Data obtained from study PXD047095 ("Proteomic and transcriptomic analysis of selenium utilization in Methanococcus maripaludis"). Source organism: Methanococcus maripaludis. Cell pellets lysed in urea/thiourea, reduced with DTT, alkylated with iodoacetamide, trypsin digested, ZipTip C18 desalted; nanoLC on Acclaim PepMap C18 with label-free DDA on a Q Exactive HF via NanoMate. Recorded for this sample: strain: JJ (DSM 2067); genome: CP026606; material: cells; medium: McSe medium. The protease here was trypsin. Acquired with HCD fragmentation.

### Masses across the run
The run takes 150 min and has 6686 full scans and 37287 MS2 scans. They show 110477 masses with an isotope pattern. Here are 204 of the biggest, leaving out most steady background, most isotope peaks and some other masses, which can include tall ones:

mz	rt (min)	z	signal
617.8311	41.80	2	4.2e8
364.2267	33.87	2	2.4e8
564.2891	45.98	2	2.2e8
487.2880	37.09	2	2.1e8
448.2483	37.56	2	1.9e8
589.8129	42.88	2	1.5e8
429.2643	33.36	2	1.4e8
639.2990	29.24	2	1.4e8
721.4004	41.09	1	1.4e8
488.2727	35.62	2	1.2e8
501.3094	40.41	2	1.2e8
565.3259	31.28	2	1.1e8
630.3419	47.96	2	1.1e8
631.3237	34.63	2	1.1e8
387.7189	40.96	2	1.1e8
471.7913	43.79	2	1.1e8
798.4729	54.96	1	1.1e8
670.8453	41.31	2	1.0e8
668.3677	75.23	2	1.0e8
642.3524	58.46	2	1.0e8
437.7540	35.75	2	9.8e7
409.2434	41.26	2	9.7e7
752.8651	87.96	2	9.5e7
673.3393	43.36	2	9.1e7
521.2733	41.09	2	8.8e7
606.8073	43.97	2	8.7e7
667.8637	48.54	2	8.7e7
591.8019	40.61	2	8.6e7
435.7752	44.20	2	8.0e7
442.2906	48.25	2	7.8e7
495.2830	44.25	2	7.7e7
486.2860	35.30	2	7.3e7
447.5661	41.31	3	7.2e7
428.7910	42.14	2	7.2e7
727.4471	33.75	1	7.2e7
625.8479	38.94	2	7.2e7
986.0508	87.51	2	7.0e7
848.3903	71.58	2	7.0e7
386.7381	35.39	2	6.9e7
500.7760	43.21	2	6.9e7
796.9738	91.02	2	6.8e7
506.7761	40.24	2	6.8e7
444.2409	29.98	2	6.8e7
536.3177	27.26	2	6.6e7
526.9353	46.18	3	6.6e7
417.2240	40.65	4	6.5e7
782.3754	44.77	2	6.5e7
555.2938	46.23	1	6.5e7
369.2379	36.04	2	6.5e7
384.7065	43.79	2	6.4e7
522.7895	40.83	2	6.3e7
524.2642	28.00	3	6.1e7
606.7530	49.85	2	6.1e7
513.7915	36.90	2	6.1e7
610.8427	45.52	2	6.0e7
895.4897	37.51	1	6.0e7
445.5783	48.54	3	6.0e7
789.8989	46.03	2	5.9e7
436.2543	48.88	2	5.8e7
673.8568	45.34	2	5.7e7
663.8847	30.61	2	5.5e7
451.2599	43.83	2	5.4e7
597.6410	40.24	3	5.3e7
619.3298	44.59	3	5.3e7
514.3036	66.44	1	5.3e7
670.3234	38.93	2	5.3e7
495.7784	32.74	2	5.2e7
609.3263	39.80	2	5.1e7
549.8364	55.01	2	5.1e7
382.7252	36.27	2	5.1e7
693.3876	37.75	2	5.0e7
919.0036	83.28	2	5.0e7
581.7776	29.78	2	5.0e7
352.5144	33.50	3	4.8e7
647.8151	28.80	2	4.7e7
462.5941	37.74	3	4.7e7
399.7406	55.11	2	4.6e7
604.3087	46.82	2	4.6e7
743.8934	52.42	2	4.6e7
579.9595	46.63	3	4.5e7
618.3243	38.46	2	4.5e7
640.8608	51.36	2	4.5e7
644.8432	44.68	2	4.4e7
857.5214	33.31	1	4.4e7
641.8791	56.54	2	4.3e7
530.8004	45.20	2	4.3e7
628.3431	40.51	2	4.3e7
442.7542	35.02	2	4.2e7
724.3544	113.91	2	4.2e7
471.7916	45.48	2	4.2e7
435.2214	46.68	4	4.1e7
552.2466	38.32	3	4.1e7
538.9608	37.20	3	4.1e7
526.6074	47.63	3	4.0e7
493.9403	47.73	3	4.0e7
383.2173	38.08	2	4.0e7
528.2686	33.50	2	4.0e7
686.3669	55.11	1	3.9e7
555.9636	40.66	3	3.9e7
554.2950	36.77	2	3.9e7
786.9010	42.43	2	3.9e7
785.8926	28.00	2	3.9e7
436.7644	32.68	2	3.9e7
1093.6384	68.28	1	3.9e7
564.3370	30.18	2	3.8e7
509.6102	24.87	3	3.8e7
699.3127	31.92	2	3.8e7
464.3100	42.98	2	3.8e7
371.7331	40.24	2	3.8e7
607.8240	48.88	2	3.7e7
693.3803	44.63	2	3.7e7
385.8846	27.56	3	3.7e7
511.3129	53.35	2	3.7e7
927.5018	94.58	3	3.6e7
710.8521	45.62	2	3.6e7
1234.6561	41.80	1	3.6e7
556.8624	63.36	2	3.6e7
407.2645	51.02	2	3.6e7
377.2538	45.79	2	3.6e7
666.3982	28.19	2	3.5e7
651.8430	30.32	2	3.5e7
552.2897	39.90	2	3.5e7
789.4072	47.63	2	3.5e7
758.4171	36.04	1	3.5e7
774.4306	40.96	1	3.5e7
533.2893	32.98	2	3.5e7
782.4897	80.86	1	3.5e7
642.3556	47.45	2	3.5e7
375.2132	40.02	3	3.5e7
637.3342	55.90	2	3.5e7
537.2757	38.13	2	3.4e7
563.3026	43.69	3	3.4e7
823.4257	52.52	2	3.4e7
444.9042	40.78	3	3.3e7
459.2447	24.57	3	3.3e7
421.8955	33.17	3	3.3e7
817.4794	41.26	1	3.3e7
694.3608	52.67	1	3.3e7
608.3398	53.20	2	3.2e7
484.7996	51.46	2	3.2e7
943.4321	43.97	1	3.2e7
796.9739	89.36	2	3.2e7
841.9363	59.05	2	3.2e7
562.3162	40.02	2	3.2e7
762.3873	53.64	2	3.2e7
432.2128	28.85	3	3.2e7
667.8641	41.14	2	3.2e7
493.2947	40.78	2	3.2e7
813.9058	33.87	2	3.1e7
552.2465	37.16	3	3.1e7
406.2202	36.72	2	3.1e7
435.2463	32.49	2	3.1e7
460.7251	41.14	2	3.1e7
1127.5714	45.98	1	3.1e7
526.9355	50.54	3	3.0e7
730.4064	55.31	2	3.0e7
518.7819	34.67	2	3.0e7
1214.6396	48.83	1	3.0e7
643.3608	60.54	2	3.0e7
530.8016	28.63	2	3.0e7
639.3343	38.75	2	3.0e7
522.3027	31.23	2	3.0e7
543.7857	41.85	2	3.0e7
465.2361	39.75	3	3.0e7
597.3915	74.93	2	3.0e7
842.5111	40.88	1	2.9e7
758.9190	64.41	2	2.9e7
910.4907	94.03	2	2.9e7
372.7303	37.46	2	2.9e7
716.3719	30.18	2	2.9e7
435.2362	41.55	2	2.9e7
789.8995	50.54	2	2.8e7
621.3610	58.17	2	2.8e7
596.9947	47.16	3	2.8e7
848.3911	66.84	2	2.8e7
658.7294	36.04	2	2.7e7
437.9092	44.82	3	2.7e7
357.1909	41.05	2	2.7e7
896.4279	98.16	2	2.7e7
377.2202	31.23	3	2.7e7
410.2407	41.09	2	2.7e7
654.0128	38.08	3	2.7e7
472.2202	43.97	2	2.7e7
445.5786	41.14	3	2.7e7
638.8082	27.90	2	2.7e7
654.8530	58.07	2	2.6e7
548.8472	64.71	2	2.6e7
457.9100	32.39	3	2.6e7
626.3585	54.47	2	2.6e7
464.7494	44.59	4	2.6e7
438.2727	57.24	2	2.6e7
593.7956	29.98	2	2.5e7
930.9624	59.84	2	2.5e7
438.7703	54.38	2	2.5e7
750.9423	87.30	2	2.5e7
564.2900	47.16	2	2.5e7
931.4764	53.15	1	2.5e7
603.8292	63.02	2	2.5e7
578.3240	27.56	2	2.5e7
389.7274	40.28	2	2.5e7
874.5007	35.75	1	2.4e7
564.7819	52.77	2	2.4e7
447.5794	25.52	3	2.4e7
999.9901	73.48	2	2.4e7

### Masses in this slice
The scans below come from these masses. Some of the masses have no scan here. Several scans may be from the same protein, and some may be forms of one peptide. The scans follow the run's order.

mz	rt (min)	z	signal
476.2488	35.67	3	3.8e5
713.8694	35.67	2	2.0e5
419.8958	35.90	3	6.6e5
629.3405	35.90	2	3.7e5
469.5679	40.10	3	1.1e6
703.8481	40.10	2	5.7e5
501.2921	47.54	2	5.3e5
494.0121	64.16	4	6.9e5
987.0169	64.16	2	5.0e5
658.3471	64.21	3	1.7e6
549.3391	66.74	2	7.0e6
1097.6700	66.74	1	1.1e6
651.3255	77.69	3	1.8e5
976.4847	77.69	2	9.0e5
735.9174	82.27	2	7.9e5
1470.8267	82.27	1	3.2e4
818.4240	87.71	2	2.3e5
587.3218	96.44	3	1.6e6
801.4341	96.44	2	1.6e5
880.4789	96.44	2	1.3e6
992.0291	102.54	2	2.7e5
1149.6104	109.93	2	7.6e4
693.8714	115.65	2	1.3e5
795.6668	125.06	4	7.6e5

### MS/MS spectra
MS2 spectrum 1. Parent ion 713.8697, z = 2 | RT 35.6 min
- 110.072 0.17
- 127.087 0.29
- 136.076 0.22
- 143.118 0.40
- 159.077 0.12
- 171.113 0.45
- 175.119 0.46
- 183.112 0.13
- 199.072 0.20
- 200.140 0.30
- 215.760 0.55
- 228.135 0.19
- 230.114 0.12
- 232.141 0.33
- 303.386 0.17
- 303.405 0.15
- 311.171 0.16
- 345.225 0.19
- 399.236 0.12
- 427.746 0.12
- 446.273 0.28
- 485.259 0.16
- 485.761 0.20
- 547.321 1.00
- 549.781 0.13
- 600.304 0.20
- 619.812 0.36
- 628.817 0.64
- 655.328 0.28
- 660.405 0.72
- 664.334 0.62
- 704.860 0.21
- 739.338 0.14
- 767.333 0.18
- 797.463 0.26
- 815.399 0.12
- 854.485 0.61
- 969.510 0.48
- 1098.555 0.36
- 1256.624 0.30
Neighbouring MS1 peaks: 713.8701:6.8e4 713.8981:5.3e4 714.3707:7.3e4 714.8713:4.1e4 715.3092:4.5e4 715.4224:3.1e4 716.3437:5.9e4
First choice: VAGTEDGHITTLGR, probability 99%
From: Aspartokinase (H0S71_01715, A0A7J9NP46)
Fragment matches: y1 175.119 | y2 232.141 | y3 345.225 | y4 446.273 | y5 547.321 | y6 660.405 | y7 797.463 | y7^2+ 399.236 | y8 854.485 | y8^2+ 427.746 | y9 969.510 | y9^2+ 485.259 | y10 1098.555 | y10^2+ 549.781 | y11^2+ 600.304 | y12 1256.624 | y12^2+ 628.817 | y13^2+ 664.334 | b2 171.113 | b3 228.135 | b8 767.333 | y12-H2O^2+ 619.812 | y13-H2O^2+ 655.328 | b4-H2O 311.171 | a2 143.118 | a3 200.140 | a8 739.338 | precursor-H2O^2+ 704.860 | int GT 159.077 | int AGT 230.114 | imm(H) 110.072

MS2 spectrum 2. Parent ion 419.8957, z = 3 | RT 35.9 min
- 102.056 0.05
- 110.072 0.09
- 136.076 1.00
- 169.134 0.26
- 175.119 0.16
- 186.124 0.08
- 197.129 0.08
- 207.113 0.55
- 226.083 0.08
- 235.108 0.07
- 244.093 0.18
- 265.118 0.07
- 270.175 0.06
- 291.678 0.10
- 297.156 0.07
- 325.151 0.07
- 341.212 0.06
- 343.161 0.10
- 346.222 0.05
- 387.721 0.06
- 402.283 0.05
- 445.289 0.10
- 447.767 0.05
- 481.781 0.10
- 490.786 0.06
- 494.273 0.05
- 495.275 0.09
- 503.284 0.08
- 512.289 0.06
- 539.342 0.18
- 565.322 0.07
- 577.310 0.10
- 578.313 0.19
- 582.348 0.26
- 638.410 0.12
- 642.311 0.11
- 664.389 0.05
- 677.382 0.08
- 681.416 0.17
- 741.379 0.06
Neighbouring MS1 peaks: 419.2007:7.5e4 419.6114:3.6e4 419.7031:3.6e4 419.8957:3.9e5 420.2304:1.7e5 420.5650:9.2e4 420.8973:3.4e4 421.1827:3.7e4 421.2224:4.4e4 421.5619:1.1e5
First choice: AYENVVHVK[Carbamyl]R, probability 90%
From: Coenzyme F420 hydrogenase subunit alpha (frcA, A0A2L1C9N8)
Fragment matches: y1 175.119 | y2 346.222 | y3 445.289 | y4 582.348 | y4^2+ 291.678 | y5 681.416 | y5^2+ 341.212 | y7^2+ 447.767 | y8^2+ 512.289 | b2 235.108 | y4-NH3 565.322 | y5-NH3 664.389 | y8-H2O^2+ 503.284 | a2 207.113 | int EN-H2O 226.083 | int EN 244.093 | int ENV-H2O 325.151 | int ENV 343.161 | imm(E) 102.056 | imm(H) 110.072 | imm(Y) 136.076

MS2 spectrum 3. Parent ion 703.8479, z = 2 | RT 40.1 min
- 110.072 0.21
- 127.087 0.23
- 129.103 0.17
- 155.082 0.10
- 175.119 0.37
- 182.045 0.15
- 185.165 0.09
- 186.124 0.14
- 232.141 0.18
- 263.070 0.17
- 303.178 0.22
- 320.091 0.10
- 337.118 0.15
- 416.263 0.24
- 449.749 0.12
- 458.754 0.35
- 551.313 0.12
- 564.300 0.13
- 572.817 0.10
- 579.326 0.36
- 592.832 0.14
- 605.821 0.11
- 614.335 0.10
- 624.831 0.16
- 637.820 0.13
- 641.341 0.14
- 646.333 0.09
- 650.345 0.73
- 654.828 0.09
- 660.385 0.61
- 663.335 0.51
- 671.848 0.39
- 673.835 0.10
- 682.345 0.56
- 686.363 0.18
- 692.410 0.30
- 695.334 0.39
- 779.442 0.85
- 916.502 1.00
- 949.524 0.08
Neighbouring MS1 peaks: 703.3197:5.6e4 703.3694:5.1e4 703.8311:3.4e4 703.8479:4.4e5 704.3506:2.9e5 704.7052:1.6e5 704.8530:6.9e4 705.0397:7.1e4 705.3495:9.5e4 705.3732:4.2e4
First choice: DM[Oxidation]GK[Carbamyl]HSLYLAGR, probability 90%
From: Aspartokinase (H0S71_01715, A0A7J9NP46)
Fragment matches: y1 175.119 | y2 232.141 | y3 303.178 | y4 416.263 | y5 579.326 | y6 692.410 | y7 779.442 | y8 916.502 | y8^2+ 458.754 | y10^2+ 572.817 | y11^2+ 646.333 | b2 263.070 | b3 320.091 | y8-H2O^2+ 449.749 | y10-NH3^2+ 564.300 | y11-CH4SO^2+ 614.335 | y11-NH3^2+ 637.820 | precursor-CH4SO^2+ 671.848 | precursor-NH3^2+ 695.334 | imm(H) 110.072

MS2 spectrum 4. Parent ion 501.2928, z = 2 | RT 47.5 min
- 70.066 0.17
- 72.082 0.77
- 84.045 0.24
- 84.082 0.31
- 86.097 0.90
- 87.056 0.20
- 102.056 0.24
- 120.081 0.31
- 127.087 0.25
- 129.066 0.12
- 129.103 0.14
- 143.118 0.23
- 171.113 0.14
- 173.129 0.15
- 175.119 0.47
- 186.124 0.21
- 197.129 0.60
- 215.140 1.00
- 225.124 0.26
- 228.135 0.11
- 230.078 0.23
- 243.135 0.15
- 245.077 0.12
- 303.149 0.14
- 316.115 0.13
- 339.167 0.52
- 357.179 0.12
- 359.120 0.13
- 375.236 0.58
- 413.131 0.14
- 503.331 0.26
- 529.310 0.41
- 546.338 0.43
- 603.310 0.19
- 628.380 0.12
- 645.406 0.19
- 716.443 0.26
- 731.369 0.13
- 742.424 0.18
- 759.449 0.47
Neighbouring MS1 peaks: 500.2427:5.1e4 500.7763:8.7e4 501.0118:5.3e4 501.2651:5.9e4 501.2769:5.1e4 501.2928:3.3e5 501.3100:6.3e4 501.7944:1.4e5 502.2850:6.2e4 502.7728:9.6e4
First choice: EINVK[Carbamyl]SLR, probability 90%
From: Sulfur transfer protein SirA (MMJJ_12030, A0A2L1CB63)
Fragment matches: y1 175.119 | y3 375.236 | y4 546.338 | y5 645.406 | y6 759.449 | b2 243.135 | b3 357.179 | y4-NH3 529.310 | y5-NH3 628.380 | y6-NH3 742.424 | b2-H2O 225.124 | b3-H2O 339.167 | a1 102.056 | a2 215.140 | int IN 228.135 | imm(V) 72.082 | imm(E-H2O) 84.045 | imm(L/I) 86.097 | imm(N) 87.056

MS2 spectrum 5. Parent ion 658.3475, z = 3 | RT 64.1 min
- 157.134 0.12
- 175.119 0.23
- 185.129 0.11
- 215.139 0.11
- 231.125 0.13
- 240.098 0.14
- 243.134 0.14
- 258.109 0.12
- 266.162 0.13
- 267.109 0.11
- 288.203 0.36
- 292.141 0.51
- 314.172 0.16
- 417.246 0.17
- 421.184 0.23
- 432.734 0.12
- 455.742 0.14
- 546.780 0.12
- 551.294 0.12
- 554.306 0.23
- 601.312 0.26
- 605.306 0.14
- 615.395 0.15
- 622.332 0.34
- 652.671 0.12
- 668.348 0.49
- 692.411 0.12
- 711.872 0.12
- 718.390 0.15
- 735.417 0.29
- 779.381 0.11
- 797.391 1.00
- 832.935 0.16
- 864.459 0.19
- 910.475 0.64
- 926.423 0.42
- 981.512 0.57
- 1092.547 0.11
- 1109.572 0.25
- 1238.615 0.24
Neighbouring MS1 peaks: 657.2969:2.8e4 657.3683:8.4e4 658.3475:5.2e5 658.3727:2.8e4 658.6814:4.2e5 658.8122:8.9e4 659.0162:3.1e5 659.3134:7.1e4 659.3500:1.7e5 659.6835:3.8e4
First choice: [Carbamyl]-KHEIAIEQAIENHEIR, probability 50%; or K[Carbamyl]HEIAIEQAIENHEIR, probability 35%
From: Aspartokinase (H0S71_01715, A0A7J9NP46)
Fragment matches (top candidate): y1 175.119 | y2 288.203 | y3 417.246 | y4 554.306 | y5 668.348 | y6 797.391 | y7 910.475 | y7^2+ 455.742 | y8 981.512 | y9 1109.572 | y10 1238.615 | y12^2+ 711.872 | y14^2+ 832.935 | y15^3+ 601.312 | b4 551.294 | b5 622.332 | b6 735.417 | b7 864.459 | b7^2+ 432.734 | y6-H2O 779.381 | y9-NH3 1092.547 | y9-NH3^2+ 546.780 | b2-NH3 292.141 | b3-NH3 421.184 | b5-NH3 605.306 | b6-NH3 718.390 | precursor-NH3^3+ 652.671 | int IA-CO 157.134 | int IA 185.129 | int EI-CO 215.139 | int EQ-H2O 240.098 | int EI 243.134 | int EQ 258.109 | int HE 267.109 | int EIA 314.172

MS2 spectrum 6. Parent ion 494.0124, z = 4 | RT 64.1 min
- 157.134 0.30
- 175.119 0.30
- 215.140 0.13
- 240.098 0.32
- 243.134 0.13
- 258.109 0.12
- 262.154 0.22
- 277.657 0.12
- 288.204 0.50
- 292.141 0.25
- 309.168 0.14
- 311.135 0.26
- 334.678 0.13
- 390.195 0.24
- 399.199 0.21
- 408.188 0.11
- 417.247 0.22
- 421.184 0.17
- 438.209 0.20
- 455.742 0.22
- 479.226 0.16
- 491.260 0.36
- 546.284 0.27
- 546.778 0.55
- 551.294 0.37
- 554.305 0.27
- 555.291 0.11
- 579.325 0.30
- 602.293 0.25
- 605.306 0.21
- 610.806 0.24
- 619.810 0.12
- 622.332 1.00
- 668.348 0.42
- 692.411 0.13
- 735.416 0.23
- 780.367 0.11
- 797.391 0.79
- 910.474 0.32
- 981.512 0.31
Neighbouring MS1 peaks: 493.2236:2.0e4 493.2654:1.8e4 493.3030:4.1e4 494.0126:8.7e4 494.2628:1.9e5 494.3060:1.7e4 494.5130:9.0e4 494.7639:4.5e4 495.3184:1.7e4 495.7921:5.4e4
First choice: K[Carbamyl]HEIAIEQAIENHEIR, probability 70%; or [Carbamyl]-KHEIAIEQAIENHEIR, probability 20%
From: Aspartokinase (H0S71_01715, A0A7J9NP46)
Fragment matches (top candidate): y1 175.119 | y2 288.204 | y3 417.247 | y4 554.305 | y4^2+ 277.657 | y5 668.348 | y5^2+ 334.678 | y6 797.391 | y6^2+ 399.199 | y7 910.474 | y7^2+ 455.742 | y8 981.512 | y8^2+ 491.260 | y9^2+ 555.291 | y10^2+ 619.810 | b2 309.168 | b3 438.209 | b4 551.294 | b5 622.332 | b6 735.416 | y6-NH3 780.367 | y6-H2O^2+ 390.195 | y9-H2O^2+ 546.284 | y9-NH3^2+ 546.778 | y10-H2O^2+ 610.806 | b2-NH3 292.141 | b3-NH3 421.184 | b5-NH3 605.306 | int EI-CO 215.140 | int EQ-H2O 240.098 | int EI 243.134 | int EQ 258.109

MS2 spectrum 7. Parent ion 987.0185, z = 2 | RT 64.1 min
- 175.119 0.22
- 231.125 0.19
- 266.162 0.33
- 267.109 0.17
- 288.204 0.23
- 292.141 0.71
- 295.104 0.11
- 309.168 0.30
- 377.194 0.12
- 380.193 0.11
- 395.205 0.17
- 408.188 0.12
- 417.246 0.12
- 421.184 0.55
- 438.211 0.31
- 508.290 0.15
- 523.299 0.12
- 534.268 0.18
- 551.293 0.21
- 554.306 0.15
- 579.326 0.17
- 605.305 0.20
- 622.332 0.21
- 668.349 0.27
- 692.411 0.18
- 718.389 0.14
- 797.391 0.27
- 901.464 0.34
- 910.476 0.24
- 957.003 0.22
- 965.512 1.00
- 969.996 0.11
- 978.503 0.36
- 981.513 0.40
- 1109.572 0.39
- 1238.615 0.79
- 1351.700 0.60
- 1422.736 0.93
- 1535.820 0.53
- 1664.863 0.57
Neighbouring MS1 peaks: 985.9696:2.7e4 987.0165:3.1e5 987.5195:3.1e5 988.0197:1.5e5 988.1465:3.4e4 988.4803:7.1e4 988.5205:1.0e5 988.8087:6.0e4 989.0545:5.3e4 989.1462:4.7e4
First choice: [Carbamyl]-KHEIAIEQAIENHEIR, probability 70%; or K[Carbamyl]HEIAIEQAIENHEIR, probability 20%
From: Aspartokinase (H0S71_01715, A0A7J9NP46)
Fragment matches (top candidate): y1 175.119 | y2 288.204 | y3 417.246 | y4 554.306 | y5 668.349 | y6 797.391 | y7 910.476 | y8 981.513 | y9 1109.572 | y10 1238.615 | y11 1351.700 | y12 1422.736 | y13 1535.820 | y14 1664.863 | y15^2+ 901.464 | b2 309.168 | b3 438.211 | b4 551.293 | b5 622.332 | b2-NH3 292.141 | b3-NH3 421.184 | b4-NH3 534.268 | b5-NH3 605.305 | b6-NH3 718.389 | a4 523.299 | precursor-NH3^2+ 978.503 | int HE 267.109 | int HEI 380.193

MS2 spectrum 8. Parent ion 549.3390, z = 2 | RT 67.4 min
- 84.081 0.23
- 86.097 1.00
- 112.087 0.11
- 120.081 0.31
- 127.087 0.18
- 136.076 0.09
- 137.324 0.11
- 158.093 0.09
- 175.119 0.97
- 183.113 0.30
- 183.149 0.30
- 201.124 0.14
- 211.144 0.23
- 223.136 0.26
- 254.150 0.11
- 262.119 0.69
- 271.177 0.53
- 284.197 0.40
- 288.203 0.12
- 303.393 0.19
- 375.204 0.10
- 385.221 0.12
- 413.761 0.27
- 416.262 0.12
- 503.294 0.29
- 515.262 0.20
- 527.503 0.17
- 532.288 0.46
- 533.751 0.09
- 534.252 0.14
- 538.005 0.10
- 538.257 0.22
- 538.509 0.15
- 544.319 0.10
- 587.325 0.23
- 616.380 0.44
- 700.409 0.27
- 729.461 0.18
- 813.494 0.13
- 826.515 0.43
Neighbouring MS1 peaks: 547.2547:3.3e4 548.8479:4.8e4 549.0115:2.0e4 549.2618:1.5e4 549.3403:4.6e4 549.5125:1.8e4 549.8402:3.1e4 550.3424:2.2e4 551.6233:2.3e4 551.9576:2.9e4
First choice: LSAPILSGAIR, probability 99%
From: Aspartokinase (H0S71_01715, A0A7J9NP46)
Fragment matches: y1 175.119 | y2 288.203 | y4 416.262 | y5 503.294 | y6 616.380 | y7 729.461 | y8 826.515 | y8^2+ 413.761 | b2 201.124 | y1-NH3 158.093 | y2-NH3 271.177 | b2-H2O 183.113 | b3-H2O 254.150 | int PI-CO 183.149 | int PI 211.144 | imm(L/I) 86.097 | imm(R-NH3) 112.087

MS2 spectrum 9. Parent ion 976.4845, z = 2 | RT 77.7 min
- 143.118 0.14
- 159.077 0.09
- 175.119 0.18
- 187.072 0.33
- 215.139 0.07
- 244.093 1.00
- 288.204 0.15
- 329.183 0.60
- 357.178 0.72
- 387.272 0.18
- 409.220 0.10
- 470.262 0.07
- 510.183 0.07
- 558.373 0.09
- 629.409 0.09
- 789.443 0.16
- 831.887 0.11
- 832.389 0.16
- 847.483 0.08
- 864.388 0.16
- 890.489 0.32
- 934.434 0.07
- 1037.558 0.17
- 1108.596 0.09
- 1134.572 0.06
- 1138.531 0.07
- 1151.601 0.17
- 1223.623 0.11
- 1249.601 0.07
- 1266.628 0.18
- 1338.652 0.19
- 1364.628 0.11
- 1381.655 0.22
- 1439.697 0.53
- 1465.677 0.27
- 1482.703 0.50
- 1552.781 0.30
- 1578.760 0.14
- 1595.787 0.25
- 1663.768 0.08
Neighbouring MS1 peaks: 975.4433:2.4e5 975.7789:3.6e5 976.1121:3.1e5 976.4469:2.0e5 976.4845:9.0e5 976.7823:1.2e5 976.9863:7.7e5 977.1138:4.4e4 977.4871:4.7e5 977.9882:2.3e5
First choice: DAGIITDDNFTC[Carbamidomethyl]AK[Carbamyl]VLR, probability 90%
From: Aspartokinase (H0S71_01715, A0A7J9NP46)
Fragment matches: y1 175.119 | y2 288.204 | y3 387.272 | y4 558.373 | y5 629.409 | y6 789.443 | y7 890.489 | y8 1037.558 | y9 1151.601 | y10 1266.628 | y11 1381.655 | y12 1482.703 | y13 1595.787 | b2 187.072 | b3 244.093 | b4 357.178 | b5 470.262 | y9-NH3 1134.572 | y10-NH3 1249.601 | y11-NH3 1364.628 | y12-NH3 1465.677 | y13-NH3 1578.760 | a2 159.077 | a4 329.183 | int IT 215.139

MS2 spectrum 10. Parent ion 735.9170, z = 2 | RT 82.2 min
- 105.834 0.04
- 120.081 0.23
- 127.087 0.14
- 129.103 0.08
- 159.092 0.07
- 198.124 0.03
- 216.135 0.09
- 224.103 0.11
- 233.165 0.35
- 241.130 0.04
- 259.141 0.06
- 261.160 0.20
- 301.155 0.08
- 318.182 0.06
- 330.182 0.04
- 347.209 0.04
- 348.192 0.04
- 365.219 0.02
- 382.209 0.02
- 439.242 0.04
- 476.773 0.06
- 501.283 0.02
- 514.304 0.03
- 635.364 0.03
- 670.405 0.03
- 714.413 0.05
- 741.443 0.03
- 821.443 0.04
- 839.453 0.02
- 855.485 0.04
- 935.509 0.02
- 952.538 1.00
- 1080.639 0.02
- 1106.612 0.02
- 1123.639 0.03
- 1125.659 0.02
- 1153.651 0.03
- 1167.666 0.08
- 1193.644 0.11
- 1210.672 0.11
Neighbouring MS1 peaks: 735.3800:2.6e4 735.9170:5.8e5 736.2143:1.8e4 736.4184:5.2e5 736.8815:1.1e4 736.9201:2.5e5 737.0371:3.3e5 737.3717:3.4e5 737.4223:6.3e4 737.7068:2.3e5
First choice: FLSK[Carbamyl]PNARPVWL, probability 90%
From: Sulfur transfer protein SirA (MMJJ_12030, A0A2L1CB63)
Fragment matches: y2 318.182 | y4 514.304 | y5 670.405 | y6 741.443 | y7 855.485 | y8 952.538 | y8^2+ 476.773 | y9 1123.639 | y10 1210.672 | b2 261.160 | b3 348.192 | b10 1153.651 | y8-NH3 935.509 | y9-NH3 1106.612 | y10-NH3 1193.644 | b3-H2O 330.182 | b4-H2O 501.283 | a2 233.165 | a10 1125.659 | int SK[Carbamyl]-H2O 241.130 | int SK[Carbamyl] 259.141 | int PNAR 439.242 | int PNARPV 635.364 | imm(F) 120.081 | imm(W) 159.092

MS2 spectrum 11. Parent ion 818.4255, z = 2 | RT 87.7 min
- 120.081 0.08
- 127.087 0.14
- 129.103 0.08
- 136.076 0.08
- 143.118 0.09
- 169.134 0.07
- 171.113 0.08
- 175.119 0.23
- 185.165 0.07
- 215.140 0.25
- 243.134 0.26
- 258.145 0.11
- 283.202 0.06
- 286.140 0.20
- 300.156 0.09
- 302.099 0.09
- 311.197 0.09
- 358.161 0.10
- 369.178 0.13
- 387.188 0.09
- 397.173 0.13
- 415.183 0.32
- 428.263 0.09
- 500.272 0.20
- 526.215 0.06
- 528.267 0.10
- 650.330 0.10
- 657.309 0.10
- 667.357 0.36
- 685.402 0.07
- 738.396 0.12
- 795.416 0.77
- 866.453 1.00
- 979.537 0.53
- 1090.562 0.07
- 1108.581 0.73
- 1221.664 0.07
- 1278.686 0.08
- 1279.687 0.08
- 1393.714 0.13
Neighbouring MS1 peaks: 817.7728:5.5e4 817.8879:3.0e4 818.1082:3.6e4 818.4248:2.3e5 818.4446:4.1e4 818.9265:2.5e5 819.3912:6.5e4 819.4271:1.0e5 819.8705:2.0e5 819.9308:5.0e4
First choice: LEDGIEIAGAPTFFR, probability 99%
From: Sulfur transfer protein SirA (MMJJ_12030, A0A2L1CB63)
Fragment matches: y1 175.119 | y5 667.357 | y6 738.396 | y7 795.416 | y8 866.453 | y9 979.537 | y10 1108.581 | y11 1221.664 | y12 1278.686 | y13 1393.714 | b2 243.134 | b3 358.161 | b4 415.183 | b5 528.267 | b6 657.309 | y5-NH3 650.330 | y10-H2O 1090.562 | b4-H2O 397.173 | a2 215.140 | a4 387.188 | a5 500.272 | int GI-CO 143.118 | int GI 171.113 | int DGI 286.140 | int GIE 300.156 | int EDG 302.099 | imm(F) 120.081 | y12 iso1 1279.687

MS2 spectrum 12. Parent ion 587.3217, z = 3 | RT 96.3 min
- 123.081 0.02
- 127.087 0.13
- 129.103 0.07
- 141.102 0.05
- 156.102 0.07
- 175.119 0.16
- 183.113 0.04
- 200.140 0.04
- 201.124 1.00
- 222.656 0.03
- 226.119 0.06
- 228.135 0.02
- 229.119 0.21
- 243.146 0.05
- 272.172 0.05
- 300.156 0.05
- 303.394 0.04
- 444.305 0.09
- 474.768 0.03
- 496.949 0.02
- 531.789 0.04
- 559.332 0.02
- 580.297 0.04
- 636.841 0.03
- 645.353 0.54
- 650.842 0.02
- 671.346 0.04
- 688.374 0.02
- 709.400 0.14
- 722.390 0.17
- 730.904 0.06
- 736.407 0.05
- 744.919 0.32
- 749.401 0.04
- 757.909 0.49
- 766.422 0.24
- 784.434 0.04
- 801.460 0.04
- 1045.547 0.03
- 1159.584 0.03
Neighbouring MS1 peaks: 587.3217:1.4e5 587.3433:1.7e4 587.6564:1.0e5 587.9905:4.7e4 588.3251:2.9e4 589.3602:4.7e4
First choice: DIAK[Carbamyl]INNFIEDLRR, probability 90%
From: Aspartokinase (H0S71_01715, A0A7J9NP46)
Fragment matches: y1 175.119 | y3 444.305 | y3^2+ 222.656 | y4 559.332 | y5 688.374 | y6 801.460 | y7^2+ 474.768 | y8^2+ 531.789 | y10^2+ 645.353 | y11^2+ 730.904 | y12^2+ 766.422 | b2 229.119 | b3 300.156 | y5-NH3 671.346 | y6-NH3 784.434 | y8-NH3 1045.547 | y9-NH3 1159.584 | y9-NH3^2+ 580.297 | y10-NH3^2+ 636.841 | y11-NH3^2+ 722.390 | y12-NH3^2+ 757.909 | a2 201.124 | int IN-CO 200.140 | int IN 228.135 | int AK[Carbamyl] 243.146

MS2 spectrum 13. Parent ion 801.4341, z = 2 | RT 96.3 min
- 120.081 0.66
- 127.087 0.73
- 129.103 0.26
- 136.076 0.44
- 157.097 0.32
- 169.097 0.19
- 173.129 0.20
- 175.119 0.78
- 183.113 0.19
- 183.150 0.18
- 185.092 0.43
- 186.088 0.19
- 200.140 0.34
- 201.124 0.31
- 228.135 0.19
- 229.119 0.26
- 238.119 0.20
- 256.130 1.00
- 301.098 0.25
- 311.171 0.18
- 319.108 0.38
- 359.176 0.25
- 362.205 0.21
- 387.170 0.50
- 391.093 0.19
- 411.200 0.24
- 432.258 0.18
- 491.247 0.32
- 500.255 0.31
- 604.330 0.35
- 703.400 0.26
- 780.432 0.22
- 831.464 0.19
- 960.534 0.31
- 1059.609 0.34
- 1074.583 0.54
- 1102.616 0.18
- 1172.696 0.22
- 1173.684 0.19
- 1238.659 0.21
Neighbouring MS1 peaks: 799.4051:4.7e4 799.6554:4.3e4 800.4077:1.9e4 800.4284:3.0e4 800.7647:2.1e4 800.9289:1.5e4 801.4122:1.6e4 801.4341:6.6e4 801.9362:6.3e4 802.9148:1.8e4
First choice: SPAMLVEK[Carbamyl]VIENTK, probability 85%
From: Sulfur transfer protein SirA (MMJJ_12030, A0A2L1CB63)
Fragment matches: y3 362.205 | y4 491.247 | y5 604.330 | y6 703.400 | y9 1102.616 | b2 185.092 | b3 256.130 | b4 387.170 | b5 500.255 | y1-H2O 129.103 | b3-H2O 238.119 | a2 157.097 | a3 228.135 | a4 359.176

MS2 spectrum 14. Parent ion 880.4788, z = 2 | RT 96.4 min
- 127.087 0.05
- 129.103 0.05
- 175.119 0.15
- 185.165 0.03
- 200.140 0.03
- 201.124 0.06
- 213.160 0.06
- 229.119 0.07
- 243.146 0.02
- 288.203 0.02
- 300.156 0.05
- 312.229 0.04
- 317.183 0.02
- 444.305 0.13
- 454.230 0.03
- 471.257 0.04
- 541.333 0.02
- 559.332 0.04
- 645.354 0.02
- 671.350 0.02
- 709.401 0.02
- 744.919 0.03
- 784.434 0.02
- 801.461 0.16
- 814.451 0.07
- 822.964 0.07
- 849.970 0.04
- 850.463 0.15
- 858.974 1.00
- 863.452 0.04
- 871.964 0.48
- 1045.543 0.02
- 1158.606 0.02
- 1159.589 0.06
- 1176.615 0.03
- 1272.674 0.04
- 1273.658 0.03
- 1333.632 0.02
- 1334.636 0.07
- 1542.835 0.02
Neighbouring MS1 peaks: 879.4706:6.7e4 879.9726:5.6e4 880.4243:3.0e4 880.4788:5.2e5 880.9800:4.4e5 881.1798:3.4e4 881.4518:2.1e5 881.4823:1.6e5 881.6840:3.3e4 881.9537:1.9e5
The same neutral mass as scan 12, in a different charge state and at about the same time. The peaks in common include that scan's b2, b3, y1, y3, y4, y6 and y10^2+.
First choice: DIAK[Carbamyl]INNFIEDLRR, probability 90%
From: Aspartokinase (H0S71_01715, A0A7J9NP46)
Fragment matches: y1 175.119 | y3 444.305 | y4 559.332 | y6 801.461 | y9 1176.615 | y10^2+ 645.354 | y13^2+ 822.964 | b2 229.119 | b3 300.156 | b4 471.257 | y5-NH3 671.350 | y6-NH3 784.434 | y8-NH3 1045.543 | y9-H2O 1158.606 | y9-NH3 1159.589 | y10-NH3 1272.674 | y13-NH3^2+ 814.451 | b4-NH3 454.230 | a2 201.124 | precursor-NH3^2+ 871.964 | int AK[Carbamyl] 243.146

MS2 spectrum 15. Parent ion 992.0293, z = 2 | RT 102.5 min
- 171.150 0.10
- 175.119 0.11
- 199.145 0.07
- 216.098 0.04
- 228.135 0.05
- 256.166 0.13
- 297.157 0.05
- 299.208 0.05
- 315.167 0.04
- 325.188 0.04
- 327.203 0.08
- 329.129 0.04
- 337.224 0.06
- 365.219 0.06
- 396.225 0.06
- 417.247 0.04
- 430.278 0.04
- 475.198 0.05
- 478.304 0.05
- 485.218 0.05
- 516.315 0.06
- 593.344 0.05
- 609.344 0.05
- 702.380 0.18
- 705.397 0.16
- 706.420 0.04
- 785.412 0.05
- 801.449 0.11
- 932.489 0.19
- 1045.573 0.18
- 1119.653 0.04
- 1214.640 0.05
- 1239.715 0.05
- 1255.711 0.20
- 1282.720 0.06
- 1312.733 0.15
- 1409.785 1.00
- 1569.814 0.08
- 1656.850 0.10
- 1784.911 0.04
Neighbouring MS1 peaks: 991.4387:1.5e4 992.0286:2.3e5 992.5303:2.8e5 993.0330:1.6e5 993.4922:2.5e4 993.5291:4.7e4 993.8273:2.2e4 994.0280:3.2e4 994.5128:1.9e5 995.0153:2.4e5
First choice: VVGASC[Carbamidomethyl]PGPILMVGEVLER, probability 99%
From: Sulfur transfer protein SirA (MMJJ_12030, A0A2L1CB63)
Fragment matches: y1 175.119 | y3 417.247 | y4 516.315 | y6 702.380 | y7 801.449 | y8 932.489 | y9 1045.573 | y11 1255.711 | y12 1312.733 | y13 1409.785 | y13^2+ 705.397 | y14 1569.814 | y14^2+ 785.412 | y15 1656.850 | y17 1784.911 | b2 199.145 | b3 256.166 | b4 327.203 | b5-H2O 396.225 | a2 171.150 | a4 299.208 | int GAS 216.098 | int VGA 228.135 | int VGAS 315.167 | int PGPI 365.219 | int PGPIL 478.304 | int PGPILM 609.344

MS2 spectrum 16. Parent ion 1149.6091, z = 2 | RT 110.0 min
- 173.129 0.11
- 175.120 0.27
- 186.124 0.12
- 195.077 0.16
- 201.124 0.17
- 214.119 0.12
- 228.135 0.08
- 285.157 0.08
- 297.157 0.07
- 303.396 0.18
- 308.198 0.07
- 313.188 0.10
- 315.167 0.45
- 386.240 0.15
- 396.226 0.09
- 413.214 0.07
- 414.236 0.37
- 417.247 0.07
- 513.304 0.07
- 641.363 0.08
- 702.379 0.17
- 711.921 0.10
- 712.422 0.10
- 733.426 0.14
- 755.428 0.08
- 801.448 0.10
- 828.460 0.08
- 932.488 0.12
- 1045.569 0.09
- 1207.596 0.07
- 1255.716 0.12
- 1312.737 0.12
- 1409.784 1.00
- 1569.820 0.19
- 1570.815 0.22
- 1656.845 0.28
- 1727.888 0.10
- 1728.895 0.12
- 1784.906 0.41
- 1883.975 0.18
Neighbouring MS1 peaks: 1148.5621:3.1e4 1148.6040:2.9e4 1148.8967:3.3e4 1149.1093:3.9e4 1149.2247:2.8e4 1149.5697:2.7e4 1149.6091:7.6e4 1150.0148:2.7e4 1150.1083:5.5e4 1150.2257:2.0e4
First choice: SINVVGASC[Carbamidomethyl]PGPILMVGEVLER as its M+1 isotope, probability 99%
From: Sulfur transfer protein SirA (MMJJ_12030, A0A2L1CB63)
Fragment matches: y1 175.120 | y3 417.247 | y6 702.379 | y7 801.448 | y8 932.488 | y9 1045.569 | y11 1255.716 | y12 1312.737 | y13 1409.784 | y14 1569.820 | y15 1656.845 | y16 1727.888 | y17 1784.906 | y18 1883.975 | b2 201.124 | b3 315.167 | b4 414.236 | b5 513.304 | b7 641.363 | b3-H2O 297.157 | b4-H2O 396.226 | a2 173.129 | a4 386.240 | int NV-CO 186.124 | int NV 214.119 | int IN 228.135 | int NVV 313.188 | y14 iso1 1570.815 | y16 iso1 1728.895

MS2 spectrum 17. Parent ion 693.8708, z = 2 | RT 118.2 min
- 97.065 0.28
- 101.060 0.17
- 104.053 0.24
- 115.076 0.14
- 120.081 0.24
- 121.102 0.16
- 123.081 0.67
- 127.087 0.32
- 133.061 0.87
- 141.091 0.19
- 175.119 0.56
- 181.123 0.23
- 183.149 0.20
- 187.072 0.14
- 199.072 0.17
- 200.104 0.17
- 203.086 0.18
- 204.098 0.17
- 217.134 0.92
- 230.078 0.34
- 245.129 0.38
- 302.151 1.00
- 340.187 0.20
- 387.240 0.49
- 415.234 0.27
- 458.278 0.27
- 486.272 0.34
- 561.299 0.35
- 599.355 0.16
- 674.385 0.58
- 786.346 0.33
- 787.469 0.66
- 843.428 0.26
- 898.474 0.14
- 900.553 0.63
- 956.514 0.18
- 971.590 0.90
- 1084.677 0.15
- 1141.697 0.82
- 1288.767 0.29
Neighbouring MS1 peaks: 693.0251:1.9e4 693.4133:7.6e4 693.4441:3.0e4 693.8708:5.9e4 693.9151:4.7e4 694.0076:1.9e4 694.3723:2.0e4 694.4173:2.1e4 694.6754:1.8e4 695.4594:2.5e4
First choice: MAVGEILEIVAGAN, probability 90%
From: Sulfur transfer protein SirA (MMJJ_12030, A0A2L1CB63)
Fragment matches: y1 133.061 | y2 204.098 | b2 203.086 | b3 302.151 | b8 843.428 | b9 956.514 | y2-NH3 187.072 | int AGA 200.104 | imm(M) 104.053

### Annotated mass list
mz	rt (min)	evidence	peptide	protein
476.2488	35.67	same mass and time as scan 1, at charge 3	VAGTEDGHITTLGR	Aspartokinase (A0A7J9NP46)
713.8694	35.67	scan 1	VAGTEDGHITTLGR	Aspartokinase (A0A7J9NP46)
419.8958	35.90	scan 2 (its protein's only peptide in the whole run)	AYENVVHVK[Carbamyl]R	frcA (rests on one peptide)
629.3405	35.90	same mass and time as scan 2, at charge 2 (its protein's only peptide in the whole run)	AYENVVHVK[Carbamyl]R	frcA (rests on one peptide)
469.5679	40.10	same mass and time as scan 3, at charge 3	DM[Oxidation]GK[Carbamyl]HSLYLAGR	Aspartokinase (A0A7J9NP46)
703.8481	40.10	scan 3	DM[Oxidation]GK[Carbamyl]HSLYLAGR	Aspartokinase (A0A7J9NP46)
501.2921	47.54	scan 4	EINVK[Carbamyl]SLR	Sulfur transfer protein SirA (A0A2L1CB63)
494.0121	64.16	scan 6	K[Carbamyl]HEIAIEQAIENHEIR (site uncertain)	Aspartokinase (A0A7J9NP46)
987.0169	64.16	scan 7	[Carbamyl]-KHEIAIEQAIENHEIR (site uncertain)	Aspartokinase (A0A7J9NP46)
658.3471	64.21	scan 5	[Carbamyl]-KHEIAIEQAIENHEIR (site uncertain)	Aspartokinase (A0A7J9NP46)
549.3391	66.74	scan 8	LSAPILSGAIR	Aspartokinase (A0A7J9NP46)
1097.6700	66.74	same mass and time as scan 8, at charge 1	LSAPILSGAIR	Aspartokinase (A0A7J9NP46)
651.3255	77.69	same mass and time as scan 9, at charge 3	DAGIITDDNFTC[Carbamidomethyl]AK[Carbamyl]VLR	Aspartokinase (A0A7J9NP46)
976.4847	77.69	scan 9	DAGIITDDNFTC[Carbamidomethyl]AK[Carbamyl]VLR	Aspartokinase (A0A7J9NP46)
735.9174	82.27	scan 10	FLSK[Carbamyl]PNARPVWL	Sulfur transfer protein SirA (A0A2L1CB63)
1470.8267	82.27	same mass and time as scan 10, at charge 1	FLSK[Carbamyl]PNARPVWL	Sulfur transfer protein SirA (A0A2L1CB63)
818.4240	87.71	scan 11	LEDGIEIAGAPTFFR	Sulfur transfer protein SirA (A0A2L1CB63)
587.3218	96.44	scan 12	DIAK[Carbamyl]INNFIEDLRR	Aspartokinase (A0A7J9NP46)
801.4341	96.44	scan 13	SPAMLVEK[Carbamyl]VIENTK	Sulfur transfer protein SirA (A0A2L1CB63)
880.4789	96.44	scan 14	DIAK[Carbamyl]INNFIEDLRR	Aspartokinase (A0A7J9NP46)
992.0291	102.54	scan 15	VVGASC[Carbamidomethyl]PGPILMVGEVLER	Sulfur transfer protein SirA (A0A2L1CB63)
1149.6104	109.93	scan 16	SINVVGASC[Carbamidomethyl]PGPILMVGEVLER as its M+1 isotope	Sulfur transfer protein SirA (A0A2L1CB63)
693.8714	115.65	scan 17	MAVGEILEIVAGAN	Sulfur transfer protein SirA (A0A2L1CB63)
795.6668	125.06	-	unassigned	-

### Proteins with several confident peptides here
- Scans 1, 3, 5, 6, 7, 8, 9, 12 and 14: 6 peptides of Aspartokinase (H0S71_01715, A0A7J9NP46). These scans cover residues 61-90, 132-171 and 194-207 of its 468 residues.
- Scans 4, 10, 11, 13, 15, 16 and 17: 7 peptides of Sulfur transfer protein SirA (MMJJ_12030, A0A2L1CB63). These scans cover residues 19-40, 87-122 and 260-286 of its 286 residues.